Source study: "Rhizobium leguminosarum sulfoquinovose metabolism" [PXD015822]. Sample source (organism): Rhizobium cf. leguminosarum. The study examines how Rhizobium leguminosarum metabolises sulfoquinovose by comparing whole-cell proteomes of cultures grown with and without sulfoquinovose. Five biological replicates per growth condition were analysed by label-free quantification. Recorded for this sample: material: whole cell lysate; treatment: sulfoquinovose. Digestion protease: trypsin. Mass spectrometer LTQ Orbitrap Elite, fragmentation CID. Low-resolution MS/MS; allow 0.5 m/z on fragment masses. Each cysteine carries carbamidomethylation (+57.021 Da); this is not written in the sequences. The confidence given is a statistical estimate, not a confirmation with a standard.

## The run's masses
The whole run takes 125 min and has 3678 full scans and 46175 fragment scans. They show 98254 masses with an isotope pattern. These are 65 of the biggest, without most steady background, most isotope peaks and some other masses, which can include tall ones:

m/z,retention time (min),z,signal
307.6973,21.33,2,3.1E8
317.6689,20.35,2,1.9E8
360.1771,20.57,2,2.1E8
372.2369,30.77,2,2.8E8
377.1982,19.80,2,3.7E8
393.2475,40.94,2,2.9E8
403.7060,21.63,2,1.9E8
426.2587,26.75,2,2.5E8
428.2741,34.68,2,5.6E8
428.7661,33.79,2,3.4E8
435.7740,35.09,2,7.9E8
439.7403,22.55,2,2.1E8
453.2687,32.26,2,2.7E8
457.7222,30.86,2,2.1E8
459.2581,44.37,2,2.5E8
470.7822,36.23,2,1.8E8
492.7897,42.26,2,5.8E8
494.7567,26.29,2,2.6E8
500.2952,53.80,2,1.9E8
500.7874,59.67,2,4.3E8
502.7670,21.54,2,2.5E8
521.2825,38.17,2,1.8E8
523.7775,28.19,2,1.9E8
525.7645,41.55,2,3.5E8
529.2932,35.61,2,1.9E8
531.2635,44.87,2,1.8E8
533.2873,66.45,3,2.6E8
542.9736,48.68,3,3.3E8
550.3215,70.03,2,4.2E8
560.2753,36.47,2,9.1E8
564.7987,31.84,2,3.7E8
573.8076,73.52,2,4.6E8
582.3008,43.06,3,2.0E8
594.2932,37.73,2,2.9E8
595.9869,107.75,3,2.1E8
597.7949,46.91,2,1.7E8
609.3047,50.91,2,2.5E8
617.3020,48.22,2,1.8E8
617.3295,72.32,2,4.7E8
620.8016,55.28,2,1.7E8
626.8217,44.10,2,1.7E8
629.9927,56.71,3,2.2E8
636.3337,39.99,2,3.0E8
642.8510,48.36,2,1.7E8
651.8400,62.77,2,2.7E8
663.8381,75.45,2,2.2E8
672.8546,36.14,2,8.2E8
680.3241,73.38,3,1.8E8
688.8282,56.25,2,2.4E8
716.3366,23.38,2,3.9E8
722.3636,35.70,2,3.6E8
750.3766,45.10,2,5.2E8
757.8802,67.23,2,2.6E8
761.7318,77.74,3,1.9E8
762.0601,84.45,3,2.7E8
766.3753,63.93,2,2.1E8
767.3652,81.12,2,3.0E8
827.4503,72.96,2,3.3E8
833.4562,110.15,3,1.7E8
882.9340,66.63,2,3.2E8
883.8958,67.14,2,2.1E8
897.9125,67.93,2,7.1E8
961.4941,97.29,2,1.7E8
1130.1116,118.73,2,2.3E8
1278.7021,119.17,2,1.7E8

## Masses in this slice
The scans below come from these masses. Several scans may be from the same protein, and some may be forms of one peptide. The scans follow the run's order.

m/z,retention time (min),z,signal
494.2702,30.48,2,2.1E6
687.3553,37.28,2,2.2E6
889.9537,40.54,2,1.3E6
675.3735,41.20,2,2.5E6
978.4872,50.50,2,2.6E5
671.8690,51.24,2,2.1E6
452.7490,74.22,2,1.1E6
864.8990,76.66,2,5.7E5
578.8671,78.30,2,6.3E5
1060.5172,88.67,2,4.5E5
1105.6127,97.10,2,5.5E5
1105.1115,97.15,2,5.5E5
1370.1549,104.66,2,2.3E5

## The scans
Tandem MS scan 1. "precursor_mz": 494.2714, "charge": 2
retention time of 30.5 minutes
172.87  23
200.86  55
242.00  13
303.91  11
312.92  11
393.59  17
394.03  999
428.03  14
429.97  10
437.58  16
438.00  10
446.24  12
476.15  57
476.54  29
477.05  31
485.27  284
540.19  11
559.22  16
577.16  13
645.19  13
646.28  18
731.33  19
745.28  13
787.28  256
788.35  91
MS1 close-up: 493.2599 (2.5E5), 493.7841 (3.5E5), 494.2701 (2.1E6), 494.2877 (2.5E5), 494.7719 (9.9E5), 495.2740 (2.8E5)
Possible identities: {"LSPLEATEK": 0.80}
Matched peaks:
172.87  23 <a2>
200.86  55 <b2>
242.00  13 <none>
303.91  11 <none>
312.92  11 <none>
393.59  17 <none>
394.03  999 <y7++>
428.03  14 <none>
429.97  10 <none>
437.58  16 <none>
438.00  10 <none>
446.24  12 <none>
476.15  57 <none>
476.54  29 <none>
477.05  31 <none>
485.27  284 <parent-H2O++>
540.19  11 <none>
559.22  16 <none>
577.16  13 <none>
645.19  13 <none>
646.28  18 <none>
731.33  19 <none>
745.28  13 <none>
787.28  256 <y7>
788.35  91 <y7 M+1>

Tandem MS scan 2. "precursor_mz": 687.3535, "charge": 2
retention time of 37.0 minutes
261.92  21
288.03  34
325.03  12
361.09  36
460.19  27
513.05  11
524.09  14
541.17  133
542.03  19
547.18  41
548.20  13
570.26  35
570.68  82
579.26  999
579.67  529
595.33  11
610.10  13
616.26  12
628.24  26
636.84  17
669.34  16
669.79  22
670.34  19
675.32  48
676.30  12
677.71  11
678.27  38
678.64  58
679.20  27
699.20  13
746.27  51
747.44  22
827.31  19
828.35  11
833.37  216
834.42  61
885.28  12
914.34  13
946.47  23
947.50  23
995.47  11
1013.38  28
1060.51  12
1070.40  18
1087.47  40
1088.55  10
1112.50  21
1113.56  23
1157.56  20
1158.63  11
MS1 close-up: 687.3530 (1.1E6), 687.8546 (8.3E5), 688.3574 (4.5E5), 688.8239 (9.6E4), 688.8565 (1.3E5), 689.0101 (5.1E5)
Possible identities: {"TDPNLSAQSVVSR": 0.99}
Matched peaks:
261.92  21 <y2>
288.03  34 <none>
325.03  12 <none>
361.09  36 <y3>
460.19  27 <y4>
513.05  11 <none>
524.09  14 <none>
541.17  133 <b5>
542.03  19 <b5 M+1>
547.18  41 <y5>
548.20  13 <y5 M+1>
570.26  35 <y11-H2O++>
570.68  82 <none>
579.26  999 <y11++>
579.67  529 <none>
595.33  11 <none>
610.10  13 <none>
616.26  12 <none>
628.24  26 <b6>
636.84  17 <none>
669.34  16 <none>
669.79  22 <none>
670.34  19 <none>
675.32  48 <y6>
676.30  12 <y6 M+1>
677.71  11 <none>
678.27  38 <parent-H2O++>
678.64  58 <none>
679.20  27 <none>
699.20  13 <b7>
746.27  51 <y7>
747.44  22 <y7 M+1>
827.31  19 <b8>
828.35  11 <b8 M+1>
833.37  216 <y8>
834.42  61 <y8 M+1>
885.28  12 <none>
914.34  13 <b9>
946.47  23 <y9>
947.50  23 <none>
995.47  11 <none>
1013.38  28 <b10>
1060.51  12 <none>
1070.40  18 <none>
1087.47  40 <none>
1088.55  10 <none>
1112.50  21 <b11>
1113.56  23 <none>
1157.56  20 <none>
1158.63  11 <none>

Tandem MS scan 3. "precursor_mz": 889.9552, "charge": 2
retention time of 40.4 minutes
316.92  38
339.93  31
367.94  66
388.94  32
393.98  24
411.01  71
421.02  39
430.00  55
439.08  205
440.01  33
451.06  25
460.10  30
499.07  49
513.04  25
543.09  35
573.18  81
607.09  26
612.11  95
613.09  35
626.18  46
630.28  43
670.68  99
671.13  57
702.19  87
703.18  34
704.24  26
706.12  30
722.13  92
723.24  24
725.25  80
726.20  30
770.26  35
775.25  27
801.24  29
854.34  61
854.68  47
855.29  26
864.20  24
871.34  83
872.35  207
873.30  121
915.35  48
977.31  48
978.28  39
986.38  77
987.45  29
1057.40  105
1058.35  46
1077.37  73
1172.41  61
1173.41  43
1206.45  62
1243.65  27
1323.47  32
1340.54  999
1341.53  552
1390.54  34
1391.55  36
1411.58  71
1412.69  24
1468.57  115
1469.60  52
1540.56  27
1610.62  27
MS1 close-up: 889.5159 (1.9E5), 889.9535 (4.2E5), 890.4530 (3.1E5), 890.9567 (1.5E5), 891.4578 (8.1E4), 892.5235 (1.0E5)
Possible identities: {"APAAGAPADAANVEALNQK": 0.99}
Matched peaks:
316.92  38 <none>
339.93  31 <none>
367.94  66 <b5>
388.94  32 <y3>
393.98  24 <none>
411.01  71 <a6>
421.02  39 <b6-H2O>
430.00  55 <none>
439.08  205 <b6>
440.01  33 <b6 M+1>
451.06  25 <none>
460.10  30 <none>
499.07  49 <none>
513.04  25 <none>
543.09  35 <none>
573.18  81 <y5>
607.09  26 <b8>
612.11  95 <none>
613.09  35 <none>
626.18  46 <none>
630.28  43 <none>
670.68  99 <y13++>
671.13  57 <none>
702.19  87 <y6>
703.18  34 <y6 M+1>
704.24  26 <none>
706.12  30 <none>
722.13  92 <b9>
723.24  24 <b9 M+1>
725.25  80 <none>
726.20  30 <none>
770.26  35 <y16++>
775.25  27 <b10-H2O>
801.24  29 <y7>
854.34  61 <y18++>
854.68  47 <none>
855.29  26 <none>
864.20  24 <b11>
871.34  83 <none>
872.35  207 <none>
873.30  121 <none>
915.35  48 <y8>
977.31  48 <none>
978.28  39 <b12>
986.38  77 <y9>
987.45  29 <y9 M+1>
1057.40  105 <y10>
1058.35  46 <y10 M+1>
1077.37  73 <b13>
1172.41  61 <y11>
1173.41  43 <y11 M+1>
1206.45  62 <b14>
1243.65  27 <none>
1323.47  32 <y13-NH3>
1340.54  999 <y13>
1341.53  552 <y13 M+1>
1390.54  34 <b16>
1391.55  36 <b16 M+1>
1411.58  71 <y14>
1412.69  24 <y14 M+1>
1468.57  115 <y15>
1469.60  52 <y15 M+1>
1540.56  27 <none>
1610.62  27 <y17>

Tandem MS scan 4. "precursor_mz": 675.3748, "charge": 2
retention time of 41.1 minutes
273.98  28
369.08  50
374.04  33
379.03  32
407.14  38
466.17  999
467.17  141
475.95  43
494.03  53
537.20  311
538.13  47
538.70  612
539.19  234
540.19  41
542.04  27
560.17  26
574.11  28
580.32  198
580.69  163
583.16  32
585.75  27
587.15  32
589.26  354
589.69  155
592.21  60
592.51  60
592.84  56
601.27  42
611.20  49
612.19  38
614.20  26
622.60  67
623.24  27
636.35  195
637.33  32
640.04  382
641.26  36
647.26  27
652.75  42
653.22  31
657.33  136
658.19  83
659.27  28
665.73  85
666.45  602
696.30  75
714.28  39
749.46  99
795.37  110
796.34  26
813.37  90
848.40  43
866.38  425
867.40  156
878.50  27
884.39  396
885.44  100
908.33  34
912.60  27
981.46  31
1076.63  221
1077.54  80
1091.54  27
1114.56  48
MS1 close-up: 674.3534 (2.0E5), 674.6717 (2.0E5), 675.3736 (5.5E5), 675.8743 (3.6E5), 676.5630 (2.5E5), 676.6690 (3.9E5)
Possible identities: {"TATPTEIVAPPPR": 0.99}
Matched peaks:
273.98  28 <b3>
369.08  50 <y3>
374.04  33 <none>
379.03  32 <none>
407.14  38 <none>
466.17  999 <y4>
467.17  141 <y4 M+1>
475.95  43 <none>
494.03  53 <none>
537.20  311 <y5>
538.13  47 <y5 M+1>
538.70  612 <y10++>
539.19  234 <none>
540.19  41 <none>
542.04  27 <none>
560.17  26 <none>
574.11  28 <none>
580.32  198 <y11-H2O++>
580.69  163 <none>
583.16  32 <b6-H2O>
585.75  27 <none>
587.15  32 <none>
589.26  354 <y11++>
589.69  155 <none>
592.21  60 <none>
592.51  60 <none>
592.84  56 <none>
601.27  42 <b6>
611.20  49 <none>
612.19  38 <none>
614.20  26 <none>
622.60  67 <none>
623.24  27 <none>
636.35  195 <y6>
637.33  32 <y6 M+1>
640.04  382 <none>
641.26  36 <none>
647.26  27 <none>
652.75  42 <none>
653.22  31 <none>
657.33  136 <none>
658.19  83 <none>
659.27  28 <none>
665.73  85 <none>
666.45  602 <parent-H2O++>
696.30  75 <b7-H2O>
714.28  39 <b7>
749.46  99 <y7>
795.37  110 <b8-H2O>
796.34  26 <b8-H2O M+1>
813.37  90 <b8>
848.40  43 <none>
866.38  425 <b9-H2O>
867.40  156 <b9-H2O M+1>
878.50  27 <y8>
884.39  396 <b9>
885.44  100 <b9 M+1>
908.33  34 <none>
912.60  27 <none>
981.46  31 <b10>
1076.63  221 <y10>
1077.54  80 <y10 M+1>
1091.54  27 <none>
1114.56  48 <none>

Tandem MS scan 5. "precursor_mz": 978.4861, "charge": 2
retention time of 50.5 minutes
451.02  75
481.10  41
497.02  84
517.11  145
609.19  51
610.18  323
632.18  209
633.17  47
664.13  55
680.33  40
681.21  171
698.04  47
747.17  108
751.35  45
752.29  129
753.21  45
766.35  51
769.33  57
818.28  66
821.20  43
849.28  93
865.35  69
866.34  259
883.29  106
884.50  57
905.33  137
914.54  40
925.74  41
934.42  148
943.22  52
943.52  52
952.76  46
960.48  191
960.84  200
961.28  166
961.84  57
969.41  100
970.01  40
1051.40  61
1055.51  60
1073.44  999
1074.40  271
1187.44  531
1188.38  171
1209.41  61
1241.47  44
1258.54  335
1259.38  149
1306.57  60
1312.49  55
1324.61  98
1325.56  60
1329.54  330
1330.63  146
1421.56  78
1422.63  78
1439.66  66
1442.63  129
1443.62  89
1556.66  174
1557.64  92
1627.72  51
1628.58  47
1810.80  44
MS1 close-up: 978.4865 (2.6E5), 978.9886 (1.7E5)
Possible identities: {"QTVANLAANPAGTDDGELAK": 0.75, "QTVANLAANPASADDGELAK": 0.15}
The evidence is split between these peptides.
Matched peaks for the first candidate:
451.02  75 <none>
481.10  41 <none>
497.02  84 <b5-NH3>
517.11  145 <y5>
609.19  51 <b6-H2O>
610.18  323 <b6-NH3>
632.18  209 <y6>
633.17  47 <y6 M+1>
664.13  55 <none>
680.33  40 <b7-H2O>
681.21  171 <b7-NH3>
698.04  47 <none>
747.17  108 <y7>
751.35  45 <b8-H2O>
752.29  129 <b8-NH3>
753.21  45 <b8-NH3 M+1>
766.35  51 <none>
769.33  57 <b8>
818.28  66 <none>
821.20  43 <none>
849.28  93 <none>
865.35  69 <b9-H2O>
866.34  259 <b9-NH3>
883.29  106 <b9>
884.50  57 <none>
905.33  137 <y9>
914.54  40 <y19++>
925.74  41 <none>
934.42  148 <none>
943.22  52 <none>
943.52  52 <none>
952.76  46 <none>
960.48  191 <none>
960.84  200 <none>
961.28  166 <none>
961.84  57 <none>
969.41  100 <parent-H2O++>
970.01  40 <none>
1051.40  61 <b11>
1055.51  60 <y11-H2O>
1073.44  999 <y11>
1074.40  271 <y11 M+1>
1187.44  531 <y12>
1188.38  171 <y12 M+1>
1209.41  61 <b13>
1241.47  44 <y13-NH3>
1258.54  335 <y13>
1259.38  149 <y13 M+1>
1306.57  60 <b14-H2O>
1312.49  55 <y14-NH3>
1324.61  98 <b14>
1325.56  60 <b14 M+1>
1329.54  330 <y14>
1330.63  146 <y14 M+1>
1421.56  78 <b15-H2O>
1422.63  78 <b15-NH3>
1439.66  66 <b15>
1442.63  129 <y15>
1443.62  89 <y15 M+1>
1556.66  174 <y16>
1557.64  92 <y16 M+1>
1627.72  51 <y17>
1628.58  47 <y17 M+1>
1810.80  44 <y19-NH3>

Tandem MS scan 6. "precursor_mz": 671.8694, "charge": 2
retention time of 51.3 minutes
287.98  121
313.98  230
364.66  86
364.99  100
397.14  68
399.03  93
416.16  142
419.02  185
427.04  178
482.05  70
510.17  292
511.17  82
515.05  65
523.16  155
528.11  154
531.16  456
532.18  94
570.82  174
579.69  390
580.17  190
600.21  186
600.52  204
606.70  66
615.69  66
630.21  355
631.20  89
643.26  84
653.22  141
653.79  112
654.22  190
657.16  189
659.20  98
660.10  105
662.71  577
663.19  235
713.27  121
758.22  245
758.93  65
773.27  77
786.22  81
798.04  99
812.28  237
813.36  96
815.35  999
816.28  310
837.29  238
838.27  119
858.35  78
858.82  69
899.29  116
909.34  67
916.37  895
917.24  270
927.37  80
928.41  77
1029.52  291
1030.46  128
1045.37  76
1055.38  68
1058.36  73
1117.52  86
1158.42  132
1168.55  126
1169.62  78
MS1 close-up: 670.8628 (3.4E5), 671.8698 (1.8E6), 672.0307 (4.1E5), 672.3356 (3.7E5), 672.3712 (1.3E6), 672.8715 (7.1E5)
Possible identities: {"IAELTGQVDQLR": 0.99}
Matched peaks:
287.98  121 <y2>
313.98  230 <b3>
364.66  86 <none>
364.99  100 <none>
397.14  68 <none>
399.03  93 <none>
416.16  142 <y3>
419.02  185 <none>
427.04  178 <b4>
482.05  70 <none>
510.17  292 <b5-H2O>
511.17  82 <b5-H2O M+1>
515.05  65 <y9++>
523.16  155 <none>
528.11  154 <b5>
531.16  456 <y4>
532.18  94 <y4 M+1>
570.82  174 <none>
579.69  390 <y10++>
580.17  190 <none>
600.21  186 <none>
600.52  204 <none>
606.70  66 <none>
615.69  66 <y11++>
630.21  355 <y5>
631.20  89 <y5 M+1>
643.26  84 <none>
653.22  141 <none>
653.79  112 <none>
654.22  190 <none>
657.16  189 <none>
659.20  98 <none>
660.10  105 <none>
662.71  577 <parent-H2O++>
663.19  235 <none>
713.27  121 <b7>
758.22  245 <y6>
758.93  65 <none>
773.27  77 <none>
786.22  81 <none>
798.04  99 <none>
812.28  237 <b8>
813.36  96 <b8 M+1>
815.35  999 <y7>
816.28  310 <y7 M+1>
837.29  238 <none>
838.27  119 <none>
858.35  78 <none>
858.82  69 <none>
899.29  116 <y8-NH3 or a9>
909.34  67 <b9-H2O>
916.37  895 <y8>
917.24  270 <y8 M+1>
927.37  80 <b9>
928.41  77 <none>
1029.52  291 <y9>
1030.46  128 <y9 M+1>
1045.37  76 <none>
1055.38  68 <b10>
1058.36  73 <none>
1117.52  86 <none>
1158.42  132 <y10>
1168.55  126 <b11>
1169.62  78 <b11 M+1>

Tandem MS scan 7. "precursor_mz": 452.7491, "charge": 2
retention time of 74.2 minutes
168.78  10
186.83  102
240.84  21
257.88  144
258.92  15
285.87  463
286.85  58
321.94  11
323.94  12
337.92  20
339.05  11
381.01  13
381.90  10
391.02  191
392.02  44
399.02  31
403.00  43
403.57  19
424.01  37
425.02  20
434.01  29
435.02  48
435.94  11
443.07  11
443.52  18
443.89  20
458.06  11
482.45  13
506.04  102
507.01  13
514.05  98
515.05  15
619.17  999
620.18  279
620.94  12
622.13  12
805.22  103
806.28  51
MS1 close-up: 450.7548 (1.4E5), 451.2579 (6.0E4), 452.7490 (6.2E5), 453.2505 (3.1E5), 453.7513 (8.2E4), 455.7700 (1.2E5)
Possible identities: {"VWLDPFK": 0.95}
Matched peaks:
168.78  10 <none>
186.83  102 <none>
240.84  21 <none>
257.88  144 <a2>
258.92  15 <none>
285.87  463 <b2>
286.85  58 <none>
321.94  11 <none>
323.94  12 <none>
337.92  20 <none>
339.05  11 <none>
381.01  13 <none>
381.90  10 <none>
391.02  191 <y3>
392.02  44 <y3 M+1>
399.02  31 <b3>
403.00  43 <y6++>
403.57  19 <none>
424.01  37 <none>
425.02  20 <none>
434.01  29 <none>
435.02  48 <none>
435.94  11 <none>
443.07  11 <none>
443.52  18 <none>
443.89  20 <none>
458.06  11 <none>
482.45  13 <none>
506.04  102 <y4>
507.01  13 <y4 M+1>
514.05  98 <b4>
515.05  15 <b4 M+1>
619.17  999 <y5>
620.18  279 <y5 M+1>
620.94  12 <none>
622.13  12 <none>
805.22  103 <y6>
806.28  51 <y6 M+1>

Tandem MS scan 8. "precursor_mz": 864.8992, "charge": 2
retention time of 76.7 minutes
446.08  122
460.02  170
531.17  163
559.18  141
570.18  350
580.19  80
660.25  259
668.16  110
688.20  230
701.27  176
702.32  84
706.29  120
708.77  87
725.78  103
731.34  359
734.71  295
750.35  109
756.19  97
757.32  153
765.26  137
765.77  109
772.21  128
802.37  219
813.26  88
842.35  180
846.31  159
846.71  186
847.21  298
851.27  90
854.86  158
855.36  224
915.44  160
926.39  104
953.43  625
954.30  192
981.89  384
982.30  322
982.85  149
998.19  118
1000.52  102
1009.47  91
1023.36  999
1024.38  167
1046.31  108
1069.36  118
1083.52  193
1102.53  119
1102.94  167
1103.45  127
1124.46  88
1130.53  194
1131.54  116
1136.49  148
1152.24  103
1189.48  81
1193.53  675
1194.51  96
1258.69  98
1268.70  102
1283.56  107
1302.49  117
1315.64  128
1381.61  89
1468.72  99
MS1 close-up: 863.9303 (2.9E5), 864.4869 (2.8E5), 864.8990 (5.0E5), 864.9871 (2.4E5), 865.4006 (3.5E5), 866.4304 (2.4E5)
Possible identities: {"MESGMGLYEATLEAAR": 0.99}
Matched peaks:
446.08  122 <y4>
460.02  170 <none>
531.17  163 <none>
559.18  141 <y5>
570.18  350 <none>
580.19  80 <none>
660.25  259 <y6>
668.16  110 <none>
688.20  230 <b7-H2O>
701.27  176 <none>
702.32  84 <none>
706.29  120 <b7>
708.77  87 <none>
725.78  103 <none>
731.34  359 <y7>
734.71  295 <none>
750.35  109 <none>
756.19  97 <none>
757.32  153 <none>
765.26  137 <none>
765.77  109 <none>
772.21  128 <none>
802.37  219 <none>
813.26  88 <none>
842.35  180 <y8-H2O>
846.31  159 <none>
846.71  186 <none>
847.21  298 <none>
851.27  90 <b8-H2O>
854.86  158 <none>
855.36  224 <none>
915.44  160 <none>
926.39  104 <none>
953.43  625 <none>
954.30  192 <none>
981.89  384 <none>
982.30  322 <none>
982.85  149 <none>
998.19  118 <b9>
1000.52  102 <none>
1009.47  91 <none>
1023.36  999 <y9>
1024.38  167 <y9 M+1>
1046.31  108 <none>
1069.36  118 <b10>
1083.52  193 <none>
1102.53  119 <none>
1102.94  167 <none>
1103.45  127 <none>
1124.46  88 <none>
1130.53  194 <none>
1131.54  116 <none>
1136.49  148 <y10>
1152.24  103 <none>
1189.48  81 <none>
1193.53  675 <y11>
1194.51  96 <y11 M+1>
1258.69  98 <none>
1268.70  102 <none>
1283.56  107 <b12>
1302.49  117 <none>
1315.64  128 <none>
1381.61  89 <y13>
1468.72  99 <y14>

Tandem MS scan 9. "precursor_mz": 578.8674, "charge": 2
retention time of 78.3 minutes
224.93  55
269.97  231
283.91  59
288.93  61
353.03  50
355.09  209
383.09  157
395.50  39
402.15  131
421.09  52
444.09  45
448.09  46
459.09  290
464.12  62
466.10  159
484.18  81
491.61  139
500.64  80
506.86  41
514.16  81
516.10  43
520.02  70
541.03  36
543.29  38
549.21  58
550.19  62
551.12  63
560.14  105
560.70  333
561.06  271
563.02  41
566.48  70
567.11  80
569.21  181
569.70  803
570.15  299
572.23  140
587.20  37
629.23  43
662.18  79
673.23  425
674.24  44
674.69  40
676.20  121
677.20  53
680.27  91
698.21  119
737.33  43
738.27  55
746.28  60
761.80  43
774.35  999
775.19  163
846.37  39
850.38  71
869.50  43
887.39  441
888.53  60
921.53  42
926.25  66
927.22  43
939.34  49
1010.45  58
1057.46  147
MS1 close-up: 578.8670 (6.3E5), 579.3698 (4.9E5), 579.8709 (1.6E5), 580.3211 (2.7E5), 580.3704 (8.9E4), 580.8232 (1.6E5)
Possible identities: {"VGLLTTIGLAAK": 0.99}
Matched peaks:
224.93  55 <none>
269.97  231 <b3>
283.91  59 <none>
288.93  61 <y3>
353.03  50 <none>
355.09  209 <a4>
383.09  157 <b4>
395.50  39 <none>
402.15  131 <y4>
421.09  52 <none>
444.09  45 <y9++>
448.09  46 <none>
459.09  290 <y5>
464.12  62 <none>
466.10  159 <b5-H2O>
484.18  81 <b5>
491.61  139 <none>
500.64  80 <y10++>
506.86  41 <none>
514.16  81 <none>
516.10  43 <none>
520.02  70 <none>
541.03  36 <none>
543.29  38 <none>
549.21  58 <none>
550.19  62 <none>
551.12  63 <none>
560.14  105 <none>
560.70  333 <none>
561.06  271 <none>
563.02  41 <none>
566.48  70 <none>
567.11  80 <b6-H2O>
569.21  181 <none>
569.70  803 <parent-H2O++>
570.15  299 <none>
572.23  140 <y6>
587.20  37 <none>
629.23  43 <none>
662.18  79 <none>
673.23  425 <y7>
674.24  44 <y7 M+1>
674.69  40 <none>
676.20  121 <none>
677.20  53 <none>
680.27  91 <b7-H2O>
698.21  119 <b7>
737.33  43 <b8-H2O>
738.27  55 <none>
746.28  60 <none>
761.80  43 <none>
774.35  999 <y8>
775.19  163 <y8 M+1>
846.37  39 <none>
850.38  71 <b9-H2O>
869.50  43 <none>
887.39  441 <y9>
888.53  60 <y9 M+1>
921.53  42 <none>
926.25  66 <none>
927.22  43 <none>
939.34  49 <b10>
1010.45  58 <b11>
1057.46  147 <y11>

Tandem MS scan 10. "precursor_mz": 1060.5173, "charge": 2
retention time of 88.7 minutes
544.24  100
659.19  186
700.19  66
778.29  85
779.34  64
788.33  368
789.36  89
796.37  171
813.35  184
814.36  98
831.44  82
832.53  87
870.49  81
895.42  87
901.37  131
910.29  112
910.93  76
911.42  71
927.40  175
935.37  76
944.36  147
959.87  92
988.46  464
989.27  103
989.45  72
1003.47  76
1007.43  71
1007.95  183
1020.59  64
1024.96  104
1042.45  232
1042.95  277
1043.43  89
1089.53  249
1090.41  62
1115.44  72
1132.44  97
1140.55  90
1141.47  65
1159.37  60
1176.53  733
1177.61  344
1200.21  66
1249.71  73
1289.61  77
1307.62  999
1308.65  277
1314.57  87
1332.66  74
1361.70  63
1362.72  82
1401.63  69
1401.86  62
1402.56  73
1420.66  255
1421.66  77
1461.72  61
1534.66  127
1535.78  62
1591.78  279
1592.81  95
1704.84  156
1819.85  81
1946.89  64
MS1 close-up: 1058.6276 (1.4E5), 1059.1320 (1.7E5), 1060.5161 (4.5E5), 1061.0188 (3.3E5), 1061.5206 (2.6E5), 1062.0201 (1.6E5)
Possible identities: {"NSVDLGNIMSTSIEDQIQR": 0.99}
Matched peaks:
544.24  100 <y4>
659.19  186 <y5>
700.19  66 <b7>
778.29  85 <none>
779.34  64 <none>
788.33  368 <y6>
789.36  89 <y6 M+1>
796.37  171 <b8-NH3>
813.35  184 <b8>
814.36  98 <b8 M+1>
831.44  82 <none>
832.53  87 <none>
870.49  81 <none>
895.42  87 <none>
901.37  131 <y7>
910.29  112 <y16++>
910.93  76 <none>
911.42  71 <none>
927.40  175 <b9-NH3>
935.37  76 <none>
944.36  147 <b9>
959.87  92 <y17++>
988.46  464 <y8>
989.27  103 <y8 M+1>
989.45  72 <none>
1003.47  76 <none>
1007.43  71 <none>
1007.95  183 <none>
1020.59  64 <none>
1024.96  104 <none>
1042.45  232 <none>
1042.95  277 <none>
1043.43  89 <none>
1089.53  249 <y9>
1090.41  62 <y9 M+1>
1115.44  72 <b11-NH3>
1132.44  97 <b11>
1140.55  90 <none>
1141.47  65 <none>
1159.37  60 <none>
1176.53  733 <y10>
1177.61  344 <y10 M+1>
1200.21  66 <none>
1249.71  73 <none>
1289.61  77 <y11-H2O>
1307.62  999 <y11>
1308.65  277 <y11 M+1>
1314.57  87 <b13-H2O>
1332.66  74 <b13>
1361.70  63 <none>
1362.72  82 <none>
1401.63  69 <none>
1401.86  62 <none>
1402.56  73 <y12-H2O>
1420.66  255 <y12>
1421.66  77 <y12 M+1>
1461.72  61 <b14>
1534.66  127 <y13>
1535.78  62 <y13 M+1>
1591.78  279 <y14>
1592.81  95 <y14 M+1>
1704.84  156 <y15>
1819.85  81 <y16>
1946.89  64 <none>

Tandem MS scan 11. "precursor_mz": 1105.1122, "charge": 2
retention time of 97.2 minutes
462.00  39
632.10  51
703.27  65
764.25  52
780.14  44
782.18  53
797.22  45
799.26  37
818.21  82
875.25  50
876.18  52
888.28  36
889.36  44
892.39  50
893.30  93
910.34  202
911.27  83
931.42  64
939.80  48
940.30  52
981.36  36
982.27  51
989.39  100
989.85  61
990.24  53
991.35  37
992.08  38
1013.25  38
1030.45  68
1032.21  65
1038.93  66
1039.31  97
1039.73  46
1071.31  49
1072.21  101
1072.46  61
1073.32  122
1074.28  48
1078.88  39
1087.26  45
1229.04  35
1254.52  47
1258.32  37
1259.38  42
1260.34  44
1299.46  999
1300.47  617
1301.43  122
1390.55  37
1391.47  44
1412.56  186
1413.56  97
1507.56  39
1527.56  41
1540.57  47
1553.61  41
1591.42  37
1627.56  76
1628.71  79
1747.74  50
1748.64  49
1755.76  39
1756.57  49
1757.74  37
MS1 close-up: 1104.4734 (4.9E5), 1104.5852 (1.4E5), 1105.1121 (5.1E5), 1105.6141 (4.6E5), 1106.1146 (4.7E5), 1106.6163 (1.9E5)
Possible identities: {"LQLVQSQLPGDVIDAGISVTR": 0.99}
Matched peaks:
462.00  39 <y4>
632.10  51 <y6>
703.27  65 <y7>
764.25  52 <none>
780.14  44 <none>
782.18  53 <none>
797.22  45 <b7>
799.26  37 <none>
818.21  82 <y8>
875.25  50 <none>
876.18  52 <none>
888.28  36 <none>
889.36  44 <none>
892.39  50 <b8-H2O>
893.30  93 <b8-NH3>
910.34  202 <b8>
911.27  83 <b8 M+1>
931.42  64 <y9>
939.80  48 <none>
940.30  52 <none>
981.36  36 <none>
982.27  51 <none>
989.39  100 <b9-H2O>
989.85  61 <none>
990.24  53 <none>
991.35  37 <none>
992.08  38 <none>
1013.25  38 <none>
1030.45  68 <y10>
1032.21  65 <none>
1038.93  66 <none>
1039.31  97 <y20-H2O++>
1039.73  46 <none>
1071.31  49 <none>
1072.21  101 <none>
1072.46  61 <none>
1073.32  122 <none>
1074.28  48 <none>
1078.88  39 <none>
1087.26  45 <none>
1229.04  35 <none>
1254.52  47 <none>
1258.32  37 <none>
1259.38  42 <none>
1260.34  44 <none>
1299.46  999 <y13>
1300.47  617 <y13 M+1>
1301.43  122 <none>
1390.55  37 <none>
1391.47  44 <b13>
1412.56  186 <y14>
1413.56  97 <y14 M+1>
1507.56  39 <none>
1527.56  41 <none>
1540.57  47 <y15>
1553.61  41 <none>
1591.42  37 <none>
1627.56  76 <none>
1628.71  79 <none>
1747.74  50 <b17>
1748.64  49 <b17 M+1>
1755.76  39 <y17>
1756.57  49 <y17 M+1>
1757.74  37 <none>

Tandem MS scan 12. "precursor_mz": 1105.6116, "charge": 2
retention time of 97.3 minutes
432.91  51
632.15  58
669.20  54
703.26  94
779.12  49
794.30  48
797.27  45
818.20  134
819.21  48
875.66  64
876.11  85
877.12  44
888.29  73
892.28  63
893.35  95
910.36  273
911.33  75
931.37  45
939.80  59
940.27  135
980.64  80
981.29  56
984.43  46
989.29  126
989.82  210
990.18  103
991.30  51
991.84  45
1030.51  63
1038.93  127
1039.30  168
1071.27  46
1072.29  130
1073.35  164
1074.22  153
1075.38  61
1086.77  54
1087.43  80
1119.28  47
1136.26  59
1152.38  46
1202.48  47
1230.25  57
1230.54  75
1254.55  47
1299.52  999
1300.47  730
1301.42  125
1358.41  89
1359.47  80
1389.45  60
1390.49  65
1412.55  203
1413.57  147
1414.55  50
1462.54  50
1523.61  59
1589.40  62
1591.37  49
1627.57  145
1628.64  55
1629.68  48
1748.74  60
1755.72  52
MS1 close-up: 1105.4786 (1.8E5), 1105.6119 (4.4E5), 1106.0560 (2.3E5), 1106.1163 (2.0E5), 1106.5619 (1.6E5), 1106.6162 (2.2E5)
Possible identities: {"LQLVQSQLPGDVIDAGISVTR picked at isotope +1": 0.99}
Matched peaks:
432.91  51 <none>
632.15  58 <y6>
669.20  54 <b6>
703.26  94 <y7>
779.12  49 <none>
794.30  48 <none>
797.27  45 <b7>
818.20  134 <y8>
819.21  48 <y8 M+1>
875.66  64 <none>
876.11  85 <none>
877.12  44 <none>
888.29  73 <none>
892.28  63 <b8-H2O>
893.35  95 <b8-NH3>
910.36  273 <b8>
911.33  75 <b8 M+1>
931.37  45 <y9>
939.80  59 <none>
940.27  135 <none>
980.64  80 <none>
981.29  56 <none>
984.43  46 <y19++>
989.29  126 <b9-H2O>
989.82  210 <none>
990.18  103 <none>
991.30  51 <none>
991.84  45 <none>
1030.51  63 <y10>
1038.93  127 <none>
1039.30  168 <y20-H2O++>
1071.27  46 <none>
1072.29  130 <none>
1073.35  164 <none>
1074.22  153 <none>
1075.38  61 <none>
1086.77  54 <none>
1087.43  80 <none>
1119.28  47 <none>
1136.26  59 <none>
1152.38  46 <none>
1202.48  47 <y12>
1230.25  57 <none>
1230.54  75 <none>
1254.55  47 <none>
1299.52  999 <y13>
1300.47  730 <y13 M+1>
1301.42  125 <none>
1358.41  89 <none>
1359.47  80 <none>
1389.45  60 <none>
1390.49  65 <none>
1412.55  203 <y14>
1413.57  147 <y14 M+1>
1414.55  50 <none>
1462.54  50 <none>
1523.61  59 <y15-NH3>
1589.40  62 <none>
1591.37  49 <none>
1627.57  145 <y16>
1628.64  55 <y16 M+1>
1629.68  48 <none>
1748.74  60 <none>
1755.72  52 <y17>

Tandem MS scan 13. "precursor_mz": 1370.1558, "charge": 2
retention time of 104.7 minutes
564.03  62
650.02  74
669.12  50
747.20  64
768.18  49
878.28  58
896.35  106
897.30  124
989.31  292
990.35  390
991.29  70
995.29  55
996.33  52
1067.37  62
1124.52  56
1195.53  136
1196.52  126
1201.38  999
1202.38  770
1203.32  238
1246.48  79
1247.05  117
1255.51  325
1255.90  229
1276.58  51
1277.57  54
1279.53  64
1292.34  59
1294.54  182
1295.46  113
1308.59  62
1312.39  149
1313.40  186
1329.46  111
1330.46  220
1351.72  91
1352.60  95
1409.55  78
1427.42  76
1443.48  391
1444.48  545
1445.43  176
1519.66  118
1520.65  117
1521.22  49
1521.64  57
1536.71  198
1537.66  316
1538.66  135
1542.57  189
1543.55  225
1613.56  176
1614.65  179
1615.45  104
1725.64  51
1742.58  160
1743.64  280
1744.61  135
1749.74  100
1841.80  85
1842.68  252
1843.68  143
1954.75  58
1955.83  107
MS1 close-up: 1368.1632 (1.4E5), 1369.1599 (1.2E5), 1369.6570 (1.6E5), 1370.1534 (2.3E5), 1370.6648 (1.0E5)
Possible identities: {"EVPDVATAIVEAVN(deam)QPDPNQSWSDR picked at isotope +1": 0.60, "EVPDVATAIVEAVNQ(deam)PDPNQSWSDR picked at isotope +1": 0.20, "EVPDVATAIVEAVNQPDPN(deam)QSWSDR picked at isotope +1": 0.10}
Matched peaks for the first candidate:
564.03  62 <none>
650.02  74 <none>
669.12  50 <none>
747.20  64 <none>
768.18  49 <none>
878.28  58 <b9-H2O>
896.35  106 <b9>
897.30  124 <none>
989.31  292 <y8>
990.35  390 <none>
991.29  70 <none>
995.29  55 <b10>
996.33  52 <none>
1067.37  62 <none>
1124.52  56 <b11>
1195.53  136 <b12>
1196.52  126 <b12 M+1>
1201.38  999 <y10>
1202.38  770 <y10 M+1>
1203.32  238 <none>
1246.48  79 <y23-H2O++>
1247.05  117 <none>
1255.51  325 <y23++>
1255.90  229 <none>
1276.58  51 <b13-H2O>
1277.57  54 <b13-NH3>
1279.53  64 <none>
1292.34  59 <none>
1294.54  182 <b13>
1295.46  113 <b13 M+1>
1308.59  62 <none>
1312.39  149 <y11-NH3>
1313.40  186 <none>
1329.46  111 <y11>
1330.46  220 <none>
1351.72  91 <none>
1352.60  95 <none>
1409.55  78 <b14>
1427.42  76 <y12-NH3>
1443.48  391 <none>
1444.48  545 <y12>
1445.43  176 <y12 M+1>
1519.66  118 <b15-H2O>
1520.65  117 <none>
1521.22  49 <none>
1521.64  57 <none>
1536.71  198 <none>
1537.66  316 <b15>
1538.66  135 <b15 M+1>
1542.57  189 <none>
1543.55  225 <y13>
1613.56  176 <none>
1614.65  179 <none>
1615.45  104 <none>
1725.64  51 <y15-H2O>
1742.58  160 <none>
1743.64  280 <y15>
1744.61  135 <y15 M+1>
1749.74  100 <b17>
1841.80  85 <none>
1842.68  252 <y16>
1843.68  143 <y16 M+1>
1954.75  58 <none>
1955.83  107 <y17>

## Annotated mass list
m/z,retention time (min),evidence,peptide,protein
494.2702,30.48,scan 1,LSPLEATEK (uncertain),"Efflux pump membrane transporter (A0A7Y2R107), if the peptide is right"
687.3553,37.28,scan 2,TDPNLSAQSVVSR,Efflux pump membrane transporter (A0A7Y2R107)
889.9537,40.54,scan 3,APAAGAPADAANVEALNQK,YbgF trimerisation domain-containing protein (A0A8G2J0S2)
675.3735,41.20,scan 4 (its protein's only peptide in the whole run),TATPTEIVAPPPR,ABC transporter (A0A179BZU6) (rests on one peptide)
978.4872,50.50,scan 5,QTVANLAANPAGTDDGELAK (uncertain),-
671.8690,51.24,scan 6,IAELTGQVDQLR,a variant or close relative of YbgF trimerisation domain-containing protein (A0A8G2J0S2)
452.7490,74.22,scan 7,VWLDPFK,Efflux pump membrane transporter (A0A7Y2R107)
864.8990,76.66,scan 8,MESGMGLYEATLEAAR,Efflux pump membrane transporter (A0A7Y2R107)
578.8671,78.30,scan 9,VGLLTTIGLAAK,Efflux pump membrane transporter (A0A7Y2R107)
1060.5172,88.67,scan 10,NSVDLGNIMSTSIEDQIQR,Efflux pump membrane transporter (A0A7Y2R107)
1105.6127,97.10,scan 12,LQLVQSQLPGDVIDAGISVTR picked at isotope +1,Efflux pump membrane transporter (A0A7Y2R107)
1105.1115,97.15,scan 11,LQLVQSQLPGDVIDAGISVTR,Efflux pump membrane transporter (A0A7Y2R107)
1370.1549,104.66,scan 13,EVPDVATAIVEAVN(deam)QPDPNQSWSDR picked at isotope +1 (uncertain),YbgF trimerisation domain-containing protein (A0A8G2J0S2)

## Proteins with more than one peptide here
- Scans 2, 7, 8, 9, 10, 11 and 12: 6 peptides of Efflux pump membrane transporter (HLI17_03515, A0A7Y2R107, Rhizobium laguerreae). These scans cover residues 110-130, 149-167, 185-191, 633-645, 923-934 and 947-962 of its 1036 residues. Scan 1 may belong here too.
- Scans 3, 6 and 13: 3 peptides of YbgF trimerisation domain-containing protein (E0H31_10305, A0A8G2J0S2, Rhizobium leguminosarum) or of its close relatives.